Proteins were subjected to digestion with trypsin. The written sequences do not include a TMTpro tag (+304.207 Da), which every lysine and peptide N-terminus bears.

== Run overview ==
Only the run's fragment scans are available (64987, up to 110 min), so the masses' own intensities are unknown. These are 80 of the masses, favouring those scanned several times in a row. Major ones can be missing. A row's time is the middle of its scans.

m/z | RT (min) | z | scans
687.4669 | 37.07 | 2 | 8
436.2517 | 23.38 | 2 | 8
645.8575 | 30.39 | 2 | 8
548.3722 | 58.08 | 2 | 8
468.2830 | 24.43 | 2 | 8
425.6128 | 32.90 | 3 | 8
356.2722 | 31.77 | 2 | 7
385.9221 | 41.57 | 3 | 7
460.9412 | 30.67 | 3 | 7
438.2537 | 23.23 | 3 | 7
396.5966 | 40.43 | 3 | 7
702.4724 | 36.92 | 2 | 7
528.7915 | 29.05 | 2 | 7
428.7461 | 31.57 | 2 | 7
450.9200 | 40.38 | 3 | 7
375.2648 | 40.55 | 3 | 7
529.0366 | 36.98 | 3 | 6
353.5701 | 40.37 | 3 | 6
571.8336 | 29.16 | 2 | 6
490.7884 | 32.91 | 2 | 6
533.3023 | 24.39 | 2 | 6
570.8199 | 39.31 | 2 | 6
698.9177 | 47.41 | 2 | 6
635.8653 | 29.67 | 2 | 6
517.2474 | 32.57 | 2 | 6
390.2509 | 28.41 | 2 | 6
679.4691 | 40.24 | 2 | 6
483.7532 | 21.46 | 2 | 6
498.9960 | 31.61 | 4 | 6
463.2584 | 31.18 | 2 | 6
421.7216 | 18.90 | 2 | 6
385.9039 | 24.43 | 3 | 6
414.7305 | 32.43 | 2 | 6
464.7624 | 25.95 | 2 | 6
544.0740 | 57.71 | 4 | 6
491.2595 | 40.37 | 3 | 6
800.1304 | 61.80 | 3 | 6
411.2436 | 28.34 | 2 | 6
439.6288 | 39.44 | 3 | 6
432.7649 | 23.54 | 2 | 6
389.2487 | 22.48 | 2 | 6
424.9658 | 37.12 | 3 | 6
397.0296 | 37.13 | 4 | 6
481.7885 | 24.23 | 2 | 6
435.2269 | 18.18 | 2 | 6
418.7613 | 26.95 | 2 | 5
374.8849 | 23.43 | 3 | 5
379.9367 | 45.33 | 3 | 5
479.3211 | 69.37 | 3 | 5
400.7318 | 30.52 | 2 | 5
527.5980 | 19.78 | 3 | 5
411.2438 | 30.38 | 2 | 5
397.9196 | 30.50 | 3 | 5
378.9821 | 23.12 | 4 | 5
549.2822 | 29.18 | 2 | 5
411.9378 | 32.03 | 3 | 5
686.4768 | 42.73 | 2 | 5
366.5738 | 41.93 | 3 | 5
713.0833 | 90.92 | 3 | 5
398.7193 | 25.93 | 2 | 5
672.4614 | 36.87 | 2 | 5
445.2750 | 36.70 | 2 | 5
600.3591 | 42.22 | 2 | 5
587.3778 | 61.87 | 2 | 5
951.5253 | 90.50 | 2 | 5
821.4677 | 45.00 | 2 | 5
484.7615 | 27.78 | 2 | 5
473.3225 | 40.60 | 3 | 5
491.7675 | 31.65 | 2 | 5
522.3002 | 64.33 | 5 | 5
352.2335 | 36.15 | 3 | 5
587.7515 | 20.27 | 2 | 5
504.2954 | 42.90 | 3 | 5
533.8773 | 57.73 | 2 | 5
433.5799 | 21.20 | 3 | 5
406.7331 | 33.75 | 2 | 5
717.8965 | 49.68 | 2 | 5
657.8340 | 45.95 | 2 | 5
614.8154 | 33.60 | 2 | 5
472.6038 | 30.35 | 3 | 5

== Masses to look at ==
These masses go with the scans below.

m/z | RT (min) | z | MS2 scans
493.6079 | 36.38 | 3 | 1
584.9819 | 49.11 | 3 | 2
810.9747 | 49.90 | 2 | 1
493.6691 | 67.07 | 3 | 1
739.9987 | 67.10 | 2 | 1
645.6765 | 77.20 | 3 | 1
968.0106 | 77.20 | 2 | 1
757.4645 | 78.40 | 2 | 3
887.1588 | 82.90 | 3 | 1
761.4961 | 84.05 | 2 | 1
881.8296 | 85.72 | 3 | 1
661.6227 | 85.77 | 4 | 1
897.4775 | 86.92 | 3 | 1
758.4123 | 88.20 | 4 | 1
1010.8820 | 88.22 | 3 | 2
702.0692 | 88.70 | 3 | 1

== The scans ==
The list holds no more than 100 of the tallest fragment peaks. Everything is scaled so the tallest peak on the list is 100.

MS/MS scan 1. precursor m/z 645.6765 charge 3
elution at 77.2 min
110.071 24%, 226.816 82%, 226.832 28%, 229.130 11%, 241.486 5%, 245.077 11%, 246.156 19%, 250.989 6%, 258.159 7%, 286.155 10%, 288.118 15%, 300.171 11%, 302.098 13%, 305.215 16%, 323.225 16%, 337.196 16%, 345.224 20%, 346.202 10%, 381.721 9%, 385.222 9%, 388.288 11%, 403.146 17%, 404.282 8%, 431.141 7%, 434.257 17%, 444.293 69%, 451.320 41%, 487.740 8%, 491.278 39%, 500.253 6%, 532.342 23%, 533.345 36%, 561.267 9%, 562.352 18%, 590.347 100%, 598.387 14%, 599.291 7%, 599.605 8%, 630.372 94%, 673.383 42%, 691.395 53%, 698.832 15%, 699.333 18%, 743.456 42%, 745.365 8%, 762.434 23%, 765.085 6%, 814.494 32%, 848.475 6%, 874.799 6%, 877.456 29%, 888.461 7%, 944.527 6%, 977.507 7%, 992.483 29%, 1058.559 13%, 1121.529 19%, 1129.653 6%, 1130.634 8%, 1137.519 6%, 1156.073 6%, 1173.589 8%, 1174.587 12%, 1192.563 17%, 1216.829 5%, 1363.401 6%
Best match: EGVTADDEALWVVAR (very strong)
Assignments:
229.130 y2-NH3
245.077 internal DE
246.156 y2
258.159 internal WV-CO
286.155 internal WV
288.118 internal TAD
300.171 internal LW
302.098 internal ADD
305.215 tag ion
345.224 y3
385.222 internal WVV
403.146 internal TADD
431.141 internal ADDE
434.257 b1
444.293 y4
491.278 b2
500.253 internal EALW
562.352 a3
590.347 b3
630.372 y5
673.383 b4-H2O
691.395 b4
743.456 y6
762.434 b5
814.494 y7
877.456 b6
992.483 b7
1058.559 y9
1121.529 b8
1173.589 y10
1192.563 b9

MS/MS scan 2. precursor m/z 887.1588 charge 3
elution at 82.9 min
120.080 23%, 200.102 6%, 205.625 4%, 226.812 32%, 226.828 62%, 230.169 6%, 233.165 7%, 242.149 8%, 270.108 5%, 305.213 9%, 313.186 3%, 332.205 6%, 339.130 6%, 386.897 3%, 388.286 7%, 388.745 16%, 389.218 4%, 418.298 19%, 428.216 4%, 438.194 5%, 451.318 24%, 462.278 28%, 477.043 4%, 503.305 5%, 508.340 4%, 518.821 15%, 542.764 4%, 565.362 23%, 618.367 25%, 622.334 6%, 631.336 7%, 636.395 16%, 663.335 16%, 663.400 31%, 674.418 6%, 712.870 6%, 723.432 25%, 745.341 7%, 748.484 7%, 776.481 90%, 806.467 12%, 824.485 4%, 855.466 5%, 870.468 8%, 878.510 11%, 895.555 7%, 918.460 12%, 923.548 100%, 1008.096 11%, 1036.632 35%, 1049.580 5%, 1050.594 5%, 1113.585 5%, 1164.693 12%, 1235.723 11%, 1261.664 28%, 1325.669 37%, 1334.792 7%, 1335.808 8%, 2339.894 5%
Best match: LTSGLFIQAVPDGSVM(+15.99)SANK (very strong)
Assignments:
120.080 imm. F
200.102 internal QA
242.149 internal IQ
270.108 internal PDG
305.213 tag ion
313.186 internal IQA
389.218 internal FIQ
418.298 b1
451.318 y1
565.362 y2
631.336 y10-CH4SO^2
636.395 y3
663.335 y10^2
663.400 b4
712.870 y11^2
723.432 y4
748.484 a5
776.481 b5
806.467 y5-CH4SO
870.468 y5
895.555 a6
923.548 b6
1036.632 b7
1113.585 y8
1164.693 b8
1235.723 b9
1261.664 y10-CH4SO
1325.669 y10
1334.792 b10

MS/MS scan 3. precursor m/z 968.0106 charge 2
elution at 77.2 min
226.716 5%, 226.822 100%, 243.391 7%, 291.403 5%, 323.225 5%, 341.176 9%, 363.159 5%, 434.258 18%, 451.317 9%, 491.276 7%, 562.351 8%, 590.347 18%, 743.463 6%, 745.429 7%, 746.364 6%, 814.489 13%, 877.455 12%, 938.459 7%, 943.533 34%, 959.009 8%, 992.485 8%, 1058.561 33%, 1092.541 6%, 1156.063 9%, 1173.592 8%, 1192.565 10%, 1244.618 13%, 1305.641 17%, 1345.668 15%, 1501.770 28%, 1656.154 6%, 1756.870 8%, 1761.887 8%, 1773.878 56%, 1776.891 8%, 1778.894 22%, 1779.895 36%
Same neutral mass as scan 1, at another charge and at about the same time. Shared peaks include that scan's b3, b6, b7, b9, y6, y7, y9 and y10.
Best match: EGVTADDEALWVVAR (very strong)
Assignments:
434.258 b1
491.276 b2
562.351 a3
590.347 b3
743.463 y6
814.489 y7
877.455 b6
943.533 y8
959.009 precursor-H2O^2
992.485 b7
1058.561 y9
1173.592 y10
1192.565 b9
1244.618 y11
1305.641 b10
1345.668 y12
1501.770 y14

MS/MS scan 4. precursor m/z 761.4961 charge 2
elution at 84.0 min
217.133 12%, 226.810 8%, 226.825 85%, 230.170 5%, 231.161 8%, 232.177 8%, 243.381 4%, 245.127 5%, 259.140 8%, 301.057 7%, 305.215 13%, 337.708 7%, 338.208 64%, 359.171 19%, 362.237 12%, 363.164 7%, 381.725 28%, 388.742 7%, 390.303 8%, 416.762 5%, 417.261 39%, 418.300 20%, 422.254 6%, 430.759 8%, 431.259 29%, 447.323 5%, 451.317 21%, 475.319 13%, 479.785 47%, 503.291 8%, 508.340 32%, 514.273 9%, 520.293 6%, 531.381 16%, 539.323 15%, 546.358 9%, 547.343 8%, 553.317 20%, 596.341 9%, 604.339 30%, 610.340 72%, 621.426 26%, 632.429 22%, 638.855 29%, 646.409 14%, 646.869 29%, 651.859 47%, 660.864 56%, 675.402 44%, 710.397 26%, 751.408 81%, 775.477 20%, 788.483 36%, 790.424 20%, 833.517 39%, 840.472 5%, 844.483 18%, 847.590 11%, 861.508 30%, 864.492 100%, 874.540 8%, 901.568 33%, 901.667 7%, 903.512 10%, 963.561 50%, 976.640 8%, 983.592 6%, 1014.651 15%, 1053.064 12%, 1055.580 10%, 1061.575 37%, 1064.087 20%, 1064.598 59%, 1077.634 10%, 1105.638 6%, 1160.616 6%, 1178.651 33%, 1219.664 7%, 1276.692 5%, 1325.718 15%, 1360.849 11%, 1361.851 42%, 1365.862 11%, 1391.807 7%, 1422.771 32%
Best match: GIAEIIIGK (strong)
Assignments:
305.215 tag ion
362.237 b1
447.323 a2
451.317 y1
475.319 b2
508.340 y2
546.358 b3
621.426 y3
675.402 b4
788.483 b5
847.590 y5
901.568 b6
976.640 y6
1014.651 b7
Another precursor seems to contribute: RVDSVPFNTVIFTNLTR/3 at m/z 761.76, with y4 503.291, y5 604.339, y6 751.408, b5 861.508, y7 864.492, y8 963.561, b7 1105.638, y10 1178.651, y11 1325.718, y12 1422.771

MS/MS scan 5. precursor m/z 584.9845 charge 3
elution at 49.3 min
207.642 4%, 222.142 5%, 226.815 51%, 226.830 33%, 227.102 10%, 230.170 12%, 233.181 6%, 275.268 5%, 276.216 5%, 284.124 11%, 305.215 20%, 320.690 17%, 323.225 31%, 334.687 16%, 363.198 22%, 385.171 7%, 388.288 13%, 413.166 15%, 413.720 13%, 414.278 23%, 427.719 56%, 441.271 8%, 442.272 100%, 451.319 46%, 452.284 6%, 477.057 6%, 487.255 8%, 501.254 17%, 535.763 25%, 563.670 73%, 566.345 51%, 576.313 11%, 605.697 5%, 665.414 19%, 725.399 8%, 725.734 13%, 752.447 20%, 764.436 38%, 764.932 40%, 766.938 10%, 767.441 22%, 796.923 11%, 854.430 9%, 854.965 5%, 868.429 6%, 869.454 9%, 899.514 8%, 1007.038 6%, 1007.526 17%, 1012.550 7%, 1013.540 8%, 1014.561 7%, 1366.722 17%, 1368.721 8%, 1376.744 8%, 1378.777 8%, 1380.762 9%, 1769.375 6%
Best match: HPEGEFSVDK (very strong)
Assignments:
284.124 internal PEG
305.215 tag ion
334.687 b3^2
363.198 b4^2
413.166 internal PEGE
414.278 a1
427.719 b5^2
442.272 b1
451.319 y1
501.254 b6^2
535.763 b7-H2O^2
566.345 y2
665.414 y3
752.447 y4
854.430 b5
899.514 y5

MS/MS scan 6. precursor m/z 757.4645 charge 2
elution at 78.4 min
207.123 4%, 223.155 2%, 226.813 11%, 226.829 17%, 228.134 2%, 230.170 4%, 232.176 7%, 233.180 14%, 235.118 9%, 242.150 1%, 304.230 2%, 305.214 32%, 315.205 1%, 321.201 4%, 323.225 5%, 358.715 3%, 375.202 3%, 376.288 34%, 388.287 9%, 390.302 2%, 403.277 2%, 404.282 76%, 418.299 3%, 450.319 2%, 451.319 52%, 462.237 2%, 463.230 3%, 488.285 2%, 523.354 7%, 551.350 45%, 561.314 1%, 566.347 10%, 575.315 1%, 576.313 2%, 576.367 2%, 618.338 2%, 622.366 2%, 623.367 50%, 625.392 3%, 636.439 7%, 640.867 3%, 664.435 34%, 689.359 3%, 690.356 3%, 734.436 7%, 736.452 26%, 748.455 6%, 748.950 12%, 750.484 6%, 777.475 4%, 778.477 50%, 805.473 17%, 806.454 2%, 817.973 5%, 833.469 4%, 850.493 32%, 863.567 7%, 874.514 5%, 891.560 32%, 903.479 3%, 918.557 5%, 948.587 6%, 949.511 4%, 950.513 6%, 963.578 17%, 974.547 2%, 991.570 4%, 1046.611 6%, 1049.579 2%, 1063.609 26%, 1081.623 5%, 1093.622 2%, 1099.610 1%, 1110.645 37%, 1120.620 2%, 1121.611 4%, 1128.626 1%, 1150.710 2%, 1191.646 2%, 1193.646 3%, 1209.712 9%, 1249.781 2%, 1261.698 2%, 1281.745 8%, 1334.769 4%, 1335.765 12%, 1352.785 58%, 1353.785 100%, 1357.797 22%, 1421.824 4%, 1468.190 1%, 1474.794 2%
Best match: VFLNIGDK (very strong)
Assignments:
228.134 internal LN
305.214 tag ion
375.202 internal FLN
376.288 a1
404.282 b1
451.319 y1
488.285 internal FLNI
523.354 a2
551.350 b2
566.347 y2
623.367 y3
636.439 a3
664.435 b3
736.452 y4
748.455 precursor-H2O^2
748.950 precursor-NH3^2
750.484 a4
778.477 b4
833.469 y5-NH3
850.493 y5
863.567 a5
891.560 b5
948.587 b6
963.578 y6
1063.609 b7
1093.622 y7-NH3
1110.645 y7

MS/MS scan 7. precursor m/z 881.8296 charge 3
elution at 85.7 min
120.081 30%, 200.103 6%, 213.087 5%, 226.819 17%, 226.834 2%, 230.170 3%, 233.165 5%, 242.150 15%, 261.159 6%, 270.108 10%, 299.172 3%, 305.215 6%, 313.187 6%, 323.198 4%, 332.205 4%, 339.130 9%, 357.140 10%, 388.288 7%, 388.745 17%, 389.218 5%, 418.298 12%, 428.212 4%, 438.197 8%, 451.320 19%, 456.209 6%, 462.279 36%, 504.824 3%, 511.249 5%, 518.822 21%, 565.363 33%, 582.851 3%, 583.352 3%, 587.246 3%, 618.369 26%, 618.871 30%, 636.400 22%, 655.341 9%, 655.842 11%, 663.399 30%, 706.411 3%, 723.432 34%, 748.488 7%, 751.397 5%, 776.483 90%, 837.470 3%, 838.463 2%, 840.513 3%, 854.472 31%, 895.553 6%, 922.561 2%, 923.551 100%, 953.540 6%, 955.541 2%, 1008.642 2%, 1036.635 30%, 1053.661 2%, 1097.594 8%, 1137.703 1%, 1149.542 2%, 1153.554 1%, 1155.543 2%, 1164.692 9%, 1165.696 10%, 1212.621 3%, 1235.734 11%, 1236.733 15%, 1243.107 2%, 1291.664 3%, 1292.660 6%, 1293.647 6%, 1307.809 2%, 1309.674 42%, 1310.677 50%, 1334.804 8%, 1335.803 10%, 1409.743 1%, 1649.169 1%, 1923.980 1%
Relative to scan 2, this peptide measures about 15.99 Da lighter. Recurring here: that scan's b7, b8, b9, b10, y1, y2, y3 and y4. Shifted by that mass, divided by the ion's charge: scan 2's y5 to 854.472, y8 to 1097.594, y10 to 1309.674, y10^2 to 655.341.
Best match: LTSGLFIQAVPDGSVMSANK (very strong)
Assignments:
120.081 imm. F
200.103 internal QA
213.087 internal PD
233.165 internal LF-CO
242.150 internal IQ
261.159 internal LF
270.108 internal PDG
299.172 internal QAV
305.215 tag ion
313.187 internal IQA
357.140 internal PDGS
389.218 internal FIQ
418.298 b1
451.320 y1
456.209 internal PDGSV
565.363 y2
587.246 internal PDGSVM
636.400 y3
655.341 y10^2
655.842 y10^2+i
663.399 b4
706.411 y4-NH3
723.432 y4
748.488 a5
776.483 b5
854.472 y5
895.553 a6
923.551 b6
953.540 y6
1008.642 a7
1036.635 b7
1097.594 y8
1164.692 b8
1165.696 b8+i
1212.621 y9
1235.734 b9
1236.733 b9+i
1291.664 y10-H2O
1309.674 y10
1310.677 y10+i
1334.804 b10
1335.803 b10+i

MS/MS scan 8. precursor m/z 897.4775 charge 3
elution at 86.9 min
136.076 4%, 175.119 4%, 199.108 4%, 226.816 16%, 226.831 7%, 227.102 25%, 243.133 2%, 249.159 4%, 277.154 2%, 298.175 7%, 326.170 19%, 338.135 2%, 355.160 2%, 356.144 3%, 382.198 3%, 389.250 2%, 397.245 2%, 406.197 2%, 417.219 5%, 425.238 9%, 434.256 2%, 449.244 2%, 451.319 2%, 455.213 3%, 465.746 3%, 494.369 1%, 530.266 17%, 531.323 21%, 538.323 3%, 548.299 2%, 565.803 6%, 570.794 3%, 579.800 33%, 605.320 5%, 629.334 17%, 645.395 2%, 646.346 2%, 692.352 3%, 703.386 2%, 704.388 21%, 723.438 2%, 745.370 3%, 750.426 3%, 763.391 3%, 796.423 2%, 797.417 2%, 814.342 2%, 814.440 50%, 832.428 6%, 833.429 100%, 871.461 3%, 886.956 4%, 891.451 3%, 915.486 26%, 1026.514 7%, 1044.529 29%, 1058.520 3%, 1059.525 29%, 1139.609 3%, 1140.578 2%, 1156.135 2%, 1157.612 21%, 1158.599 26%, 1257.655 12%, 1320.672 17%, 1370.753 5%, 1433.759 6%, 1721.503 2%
Best match: ENGVEPEVVLYLETPADAATLR (very strong)
Assignments:
136.076 imm. Y
175.119 y1
199.108 internal TP
227.102 internal EP
243.133 internal LE
249.159 internal LY-CO
277.154 internal LY
326.170 internal VEP
338.135 internal EPE-H2O
355.160 internal PADA
356.144 internal EPE
389.250 y3
406.197 internal YLE
425.238 internal PEVV
434.256 b1
449.244 y9-H2O^2
455.213 internal VEPE
531.323 y5
538.323 internal PEVVL
548.299 b2
570.794 y11-NH3^2
605.320 b3
646.346 y6
704.388 b4
796.423 y8-H2O
797.417 y8-NH3
814.440 y8
833.429 b5
915.486 y9
1026.514 y10-H2O
1044.529 y10
1059.525 b7
1139.609 y11-H2O
1140.578 b8-H2O
1157.612 y11
1158.599 b8
1257.655 b9
1320.672 y12
1370.753 b10
1433.759 y13

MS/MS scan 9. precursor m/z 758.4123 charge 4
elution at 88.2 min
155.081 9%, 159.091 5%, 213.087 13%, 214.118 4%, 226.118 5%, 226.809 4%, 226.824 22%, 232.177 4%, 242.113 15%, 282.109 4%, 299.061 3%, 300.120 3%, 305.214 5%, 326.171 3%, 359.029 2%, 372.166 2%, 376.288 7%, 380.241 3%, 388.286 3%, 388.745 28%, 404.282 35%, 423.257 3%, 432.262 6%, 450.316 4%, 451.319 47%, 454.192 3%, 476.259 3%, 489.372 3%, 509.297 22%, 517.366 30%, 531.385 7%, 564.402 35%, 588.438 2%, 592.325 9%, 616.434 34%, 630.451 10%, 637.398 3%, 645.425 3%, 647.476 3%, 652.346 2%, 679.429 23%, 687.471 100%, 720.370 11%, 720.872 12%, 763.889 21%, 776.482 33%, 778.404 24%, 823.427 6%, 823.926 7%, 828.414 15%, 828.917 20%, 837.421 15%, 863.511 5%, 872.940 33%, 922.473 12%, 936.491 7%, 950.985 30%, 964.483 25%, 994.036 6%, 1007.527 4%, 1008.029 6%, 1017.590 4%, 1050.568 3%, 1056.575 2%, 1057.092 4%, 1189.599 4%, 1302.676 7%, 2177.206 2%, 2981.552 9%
Best match: SEAWWPQLHSFAVGLPGSPDLK (very strong)
Assignments:
155.081 internal PG
159.091 imm. W
213.087 internal PD
226.118 internal PQ
242.113 internal PGS
282.109 internal SPD-H2O
300.120 internal SPD
305.214 tag ion
326.171 internal PDL
372.166 internal HSF
388.745 y4^2
423.257 y5-H2O^2
432.262 y5^2
451.319 y1
454.192 internal PGSPD
476.259 internal PQLH
509.297 y7^2
564.402 y2
592.325 b3
679.429 y3
720.370 b9^2
720.872 b9^2+i
763.889 b10^2
776.482 y4
778.404 b4
828.414 b11-H2O^2
828.917 b11-H2O^2+i
837.421 b11^2
863.511 y5
872.940 b12^2
922.473 b13^2
936.491 a5
950.985 b14^2
964.483 b5
1007.527 b15^2
1008.029 b15^2+i
1017.590 y7
1189.599 b7
1302.676 b8

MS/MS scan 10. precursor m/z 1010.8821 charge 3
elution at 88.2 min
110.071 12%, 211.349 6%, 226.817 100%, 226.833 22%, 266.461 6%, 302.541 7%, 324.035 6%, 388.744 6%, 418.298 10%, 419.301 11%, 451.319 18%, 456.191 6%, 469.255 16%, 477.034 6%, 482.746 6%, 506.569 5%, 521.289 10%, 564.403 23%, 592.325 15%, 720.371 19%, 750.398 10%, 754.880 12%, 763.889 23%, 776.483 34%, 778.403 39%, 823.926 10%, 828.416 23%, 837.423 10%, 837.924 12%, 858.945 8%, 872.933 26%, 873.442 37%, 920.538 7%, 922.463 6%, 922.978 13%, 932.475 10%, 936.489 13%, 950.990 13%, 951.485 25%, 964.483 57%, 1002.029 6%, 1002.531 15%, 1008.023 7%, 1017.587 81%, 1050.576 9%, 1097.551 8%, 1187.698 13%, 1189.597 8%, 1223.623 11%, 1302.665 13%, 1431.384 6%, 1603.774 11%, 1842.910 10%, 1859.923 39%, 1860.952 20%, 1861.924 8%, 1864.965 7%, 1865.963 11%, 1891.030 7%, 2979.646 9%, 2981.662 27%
Same neutral mass as scan 9, at another charge and at about the same time. Recurring here: that scan's b11^2, b12^2, b14^2, y1, y2, y4, y4^2 and y7.
Best match: SEAWWPQLHSFAVGLPGSPDLK (very strong)
Assignments:
110.071 imm. H
388.744 y4^2
451.319 y1
521.289 b2
564.403 y2
592.325 b3
720.371 b9^2
754.880 b10-H2O^2
763.889 b10^2
776.483 y4
778.403 b4
828.416 b11-H2O^2
837.423 b11^2
837.924 b11^2+i
872.933 b12^2
873.442 b12^2+i
920.538 y6
936.489 a5
950.990 b14^2
951.485 b14^2+i
964.483 b5
1017.587 y7
1187.698 y9
1189.597 b7
1302.665 b8

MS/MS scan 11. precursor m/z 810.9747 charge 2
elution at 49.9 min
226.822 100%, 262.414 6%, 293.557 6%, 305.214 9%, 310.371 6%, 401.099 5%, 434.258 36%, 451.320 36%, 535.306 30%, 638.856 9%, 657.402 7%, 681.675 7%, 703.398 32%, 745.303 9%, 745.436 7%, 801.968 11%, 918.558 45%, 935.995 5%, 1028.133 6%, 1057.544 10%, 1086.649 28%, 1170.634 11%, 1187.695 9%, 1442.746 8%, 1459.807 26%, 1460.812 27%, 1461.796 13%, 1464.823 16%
Best match: ETPAPQEIK (very strong)
Assignments:
305.214 tag ion
434.258 b1
451.320 y1
535.306 b2
703.398 b4
801.968 precursor-H2O^2
918.558 y5
1057.544 b7
1086.649 y7
1170.634 b8
1187.695 y8

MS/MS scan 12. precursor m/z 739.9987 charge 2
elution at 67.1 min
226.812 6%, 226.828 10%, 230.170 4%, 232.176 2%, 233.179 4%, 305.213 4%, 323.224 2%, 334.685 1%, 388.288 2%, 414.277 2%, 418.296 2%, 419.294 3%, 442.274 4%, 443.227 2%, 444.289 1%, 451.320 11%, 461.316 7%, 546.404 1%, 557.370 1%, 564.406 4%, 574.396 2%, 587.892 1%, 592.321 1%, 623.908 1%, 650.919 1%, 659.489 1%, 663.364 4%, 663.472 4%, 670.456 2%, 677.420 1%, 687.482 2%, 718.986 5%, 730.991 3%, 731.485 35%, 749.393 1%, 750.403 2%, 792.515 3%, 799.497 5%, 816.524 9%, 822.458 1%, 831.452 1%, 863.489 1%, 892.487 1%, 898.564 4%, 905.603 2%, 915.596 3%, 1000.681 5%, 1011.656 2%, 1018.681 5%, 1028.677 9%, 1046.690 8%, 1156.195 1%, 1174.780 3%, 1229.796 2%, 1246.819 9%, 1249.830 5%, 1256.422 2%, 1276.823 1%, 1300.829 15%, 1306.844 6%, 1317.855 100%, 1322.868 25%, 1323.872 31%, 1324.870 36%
Best match: RLIEVLK (strong); else RILEVLK (very weak)
The I/L forms fit the peaks equally well.
Assignments (top candidate):
305.213 tag ion
451.320 y1
461.316 b1
546.404 a2
557.370 b2-NH3
564.406 y2
574.396 b2
659.489 a3
663.472 y3
670.456 b3-NH3
687.482 b3
730.991 precursor-H2O^2
731.485 precursor-NH3^2
792.515 y4
799.497 b4-NH3
816.524 b4
898.564 b5-NH3
905.603 y5
915.596 b5
1000.681 y6-H2O
1011.656 b6-NH3
1018.681 y6
1028.677 b6

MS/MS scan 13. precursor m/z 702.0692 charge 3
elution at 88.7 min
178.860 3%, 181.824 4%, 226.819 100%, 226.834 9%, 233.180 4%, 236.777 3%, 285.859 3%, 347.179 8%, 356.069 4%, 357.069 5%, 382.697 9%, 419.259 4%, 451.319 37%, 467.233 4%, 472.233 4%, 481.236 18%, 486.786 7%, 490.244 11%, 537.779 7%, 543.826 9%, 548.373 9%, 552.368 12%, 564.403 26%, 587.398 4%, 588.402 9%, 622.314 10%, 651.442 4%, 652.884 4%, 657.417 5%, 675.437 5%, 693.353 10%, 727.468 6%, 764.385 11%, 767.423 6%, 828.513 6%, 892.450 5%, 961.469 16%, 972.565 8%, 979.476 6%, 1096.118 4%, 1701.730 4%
Best match: W(+15.99)DAAQSLLATYIK (moderate)
Assignments:
451.319 y1
564.403 y2
622.314 b2
693.353 b3
727.468 y3
764.385 b4
828.513 y4
892.450 b5
961.469 b6-H2O
979.476 b6

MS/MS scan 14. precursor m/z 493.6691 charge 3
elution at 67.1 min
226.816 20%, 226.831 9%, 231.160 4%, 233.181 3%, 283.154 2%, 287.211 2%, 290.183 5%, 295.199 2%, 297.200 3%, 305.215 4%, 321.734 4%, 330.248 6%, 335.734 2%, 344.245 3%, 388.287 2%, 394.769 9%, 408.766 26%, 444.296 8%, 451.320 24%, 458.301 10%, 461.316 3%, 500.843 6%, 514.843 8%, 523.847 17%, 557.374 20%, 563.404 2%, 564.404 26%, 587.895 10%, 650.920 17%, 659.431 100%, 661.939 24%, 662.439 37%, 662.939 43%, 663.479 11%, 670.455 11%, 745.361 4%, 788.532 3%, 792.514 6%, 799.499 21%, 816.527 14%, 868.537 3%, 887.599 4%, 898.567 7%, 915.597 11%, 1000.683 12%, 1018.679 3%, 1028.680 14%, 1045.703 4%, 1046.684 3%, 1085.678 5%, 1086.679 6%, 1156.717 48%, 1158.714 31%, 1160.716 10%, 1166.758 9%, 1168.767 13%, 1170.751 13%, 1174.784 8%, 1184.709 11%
Same neutral mass as scan 12, at another charge and at about the same time. The peaks in common include scan 12's b1, b4, b5, b6, y1, y2, y4 and y6.
Best match: RLIEVLK (strong); else RILEVLK (very weak)
The I/L forms fit the peaks equally well.
Assignments (top candidate):
231.160 b1^2
305.215 tag ion
335.734 b3-NH3^2
344.245 b3^2
408.766 b4^2
444.296 y5-H2O^2
451.320 y1
458.301 b5^2
461.316 b1
500.843 y6-H2O^2
514.843 b6^2
557.374 b2-NH3
564.404 y2
670.455 b3-NH3
788.532 a4
792.514 y4
799.499 b4-NH3
816.527 b4
887.599 a5
898.567 b5-NH3
915.597 b5
1000.683 a6
1018.679 y6
1028.680 b6

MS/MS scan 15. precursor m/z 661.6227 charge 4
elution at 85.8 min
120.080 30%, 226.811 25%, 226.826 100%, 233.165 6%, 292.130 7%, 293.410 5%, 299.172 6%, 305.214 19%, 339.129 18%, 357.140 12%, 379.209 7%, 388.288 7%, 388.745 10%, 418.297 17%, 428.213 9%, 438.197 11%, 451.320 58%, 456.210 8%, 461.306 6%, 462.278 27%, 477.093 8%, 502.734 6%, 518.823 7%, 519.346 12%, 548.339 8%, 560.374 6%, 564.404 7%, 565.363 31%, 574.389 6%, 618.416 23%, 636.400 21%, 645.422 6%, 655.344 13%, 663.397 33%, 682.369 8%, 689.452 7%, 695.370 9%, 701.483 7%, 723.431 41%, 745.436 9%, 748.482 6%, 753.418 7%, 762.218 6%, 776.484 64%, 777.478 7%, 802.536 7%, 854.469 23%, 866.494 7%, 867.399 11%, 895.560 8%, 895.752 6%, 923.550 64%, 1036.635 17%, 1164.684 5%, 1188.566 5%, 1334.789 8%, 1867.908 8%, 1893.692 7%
Same neutral mass as scan 7, at another charge and at about the same time. Shared peaks include scan 7's b8, b10, y1, y2, y3, y4, y5 and y10^2.
Best match: LTSGLFIQAVPDGSVMSANK (very strong)
Assignments:
120.080 imm. F
299.172 internal QAV
305.214 tag ion
357.140 internal PDGS
418.297 b1
451.320 y1
456.210 internal PDGSV
519.346 b2
548.339 y2-NH3
565.363 y2
636.400 y3
655.344 y10^2
663.397 b4
723.431 y4
748.482 a5
776.484 b5
854.469 y5
895.560 a6
923.550 b6
1036.635 b7
1164.684 b8
1334.789 b10

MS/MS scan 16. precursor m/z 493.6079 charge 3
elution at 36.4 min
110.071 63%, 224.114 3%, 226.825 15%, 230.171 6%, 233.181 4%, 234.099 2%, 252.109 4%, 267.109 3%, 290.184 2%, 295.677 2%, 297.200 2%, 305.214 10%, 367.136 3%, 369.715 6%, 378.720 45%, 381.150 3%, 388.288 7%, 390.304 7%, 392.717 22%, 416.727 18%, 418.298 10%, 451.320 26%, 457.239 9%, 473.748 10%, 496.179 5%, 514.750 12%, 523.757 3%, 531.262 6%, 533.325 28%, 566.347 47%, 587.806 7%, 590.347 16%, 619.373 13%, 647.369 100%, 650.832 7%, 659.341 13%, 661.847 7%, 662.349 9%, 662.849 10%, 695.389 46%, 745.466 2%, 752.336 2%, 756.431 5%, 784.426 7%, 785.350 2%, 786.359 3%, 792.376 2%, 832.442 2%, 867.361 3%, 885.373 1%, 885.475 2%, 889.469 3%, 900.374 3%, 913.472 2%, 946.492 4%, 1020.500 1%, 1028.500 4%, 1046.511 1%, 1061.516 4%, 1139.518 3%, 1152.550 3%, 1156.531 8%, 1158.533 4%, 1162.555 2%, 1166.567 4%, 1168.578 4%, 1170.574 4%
Best match: IDGGHEDK (very strong)
Assignments:
110.071 imm. H
252.109 internal GGH
267.109 internal HE
305.214 tag ion
367.136 internal DGGH
381.150 internal GGHE
390.304 a1
392.717 b5^2
416.727 y4^2
418.298 b1
451.320 y1
457.239 b6^2
473.748 y6^2
514.750 b7^2
531.262 y7^2
533.325 b2
566.347 y2
590.347 b3
619.373 a4
647.369 b4
695.389 y3
756.431 a5
784.426 b5
832.442 y4
885.475 a6
889.469 y5
913.472 b6
946.492 y6
1028.500 b7
1061.516 y7

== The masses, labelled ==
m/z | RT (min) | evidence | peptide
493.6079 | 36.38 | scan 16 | IDGGHEDK
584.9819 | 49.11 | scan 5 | HPEGEFSVDK
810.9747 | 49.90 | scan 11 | ETPAPQEIK
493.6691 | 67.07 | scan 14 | RLIEVLK
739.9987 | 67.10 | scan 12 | RLIEVLK
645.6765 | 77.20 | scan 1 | EGVTADDEALWVVAR
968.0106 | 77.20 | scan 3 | EGVTADDEALWVVAR
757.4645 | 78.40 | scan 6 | VFLNIGDK
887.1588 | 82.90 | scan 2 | LTSGLFIQAVPDGSVM(+15.99)SANK
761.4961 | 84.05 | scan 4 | GIAEIIIGK
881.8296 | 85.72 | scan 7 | LTSGLFIQAVPDGSVMSANK
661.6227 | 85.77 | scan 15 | LTSGLFIQAVPDGSVMSANK
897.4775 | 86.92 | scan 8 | ENGVEPEVVLYLETPADAATLR
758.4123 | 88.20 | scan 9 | SEAWWPQLHSFAVGLPGSPDLK
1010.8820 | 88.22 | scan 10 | SEAWWPQLHSFAVGLPGSPDLK
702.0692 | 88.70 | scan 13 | W(+15.99)DAAQSLLATYIK (uncertain)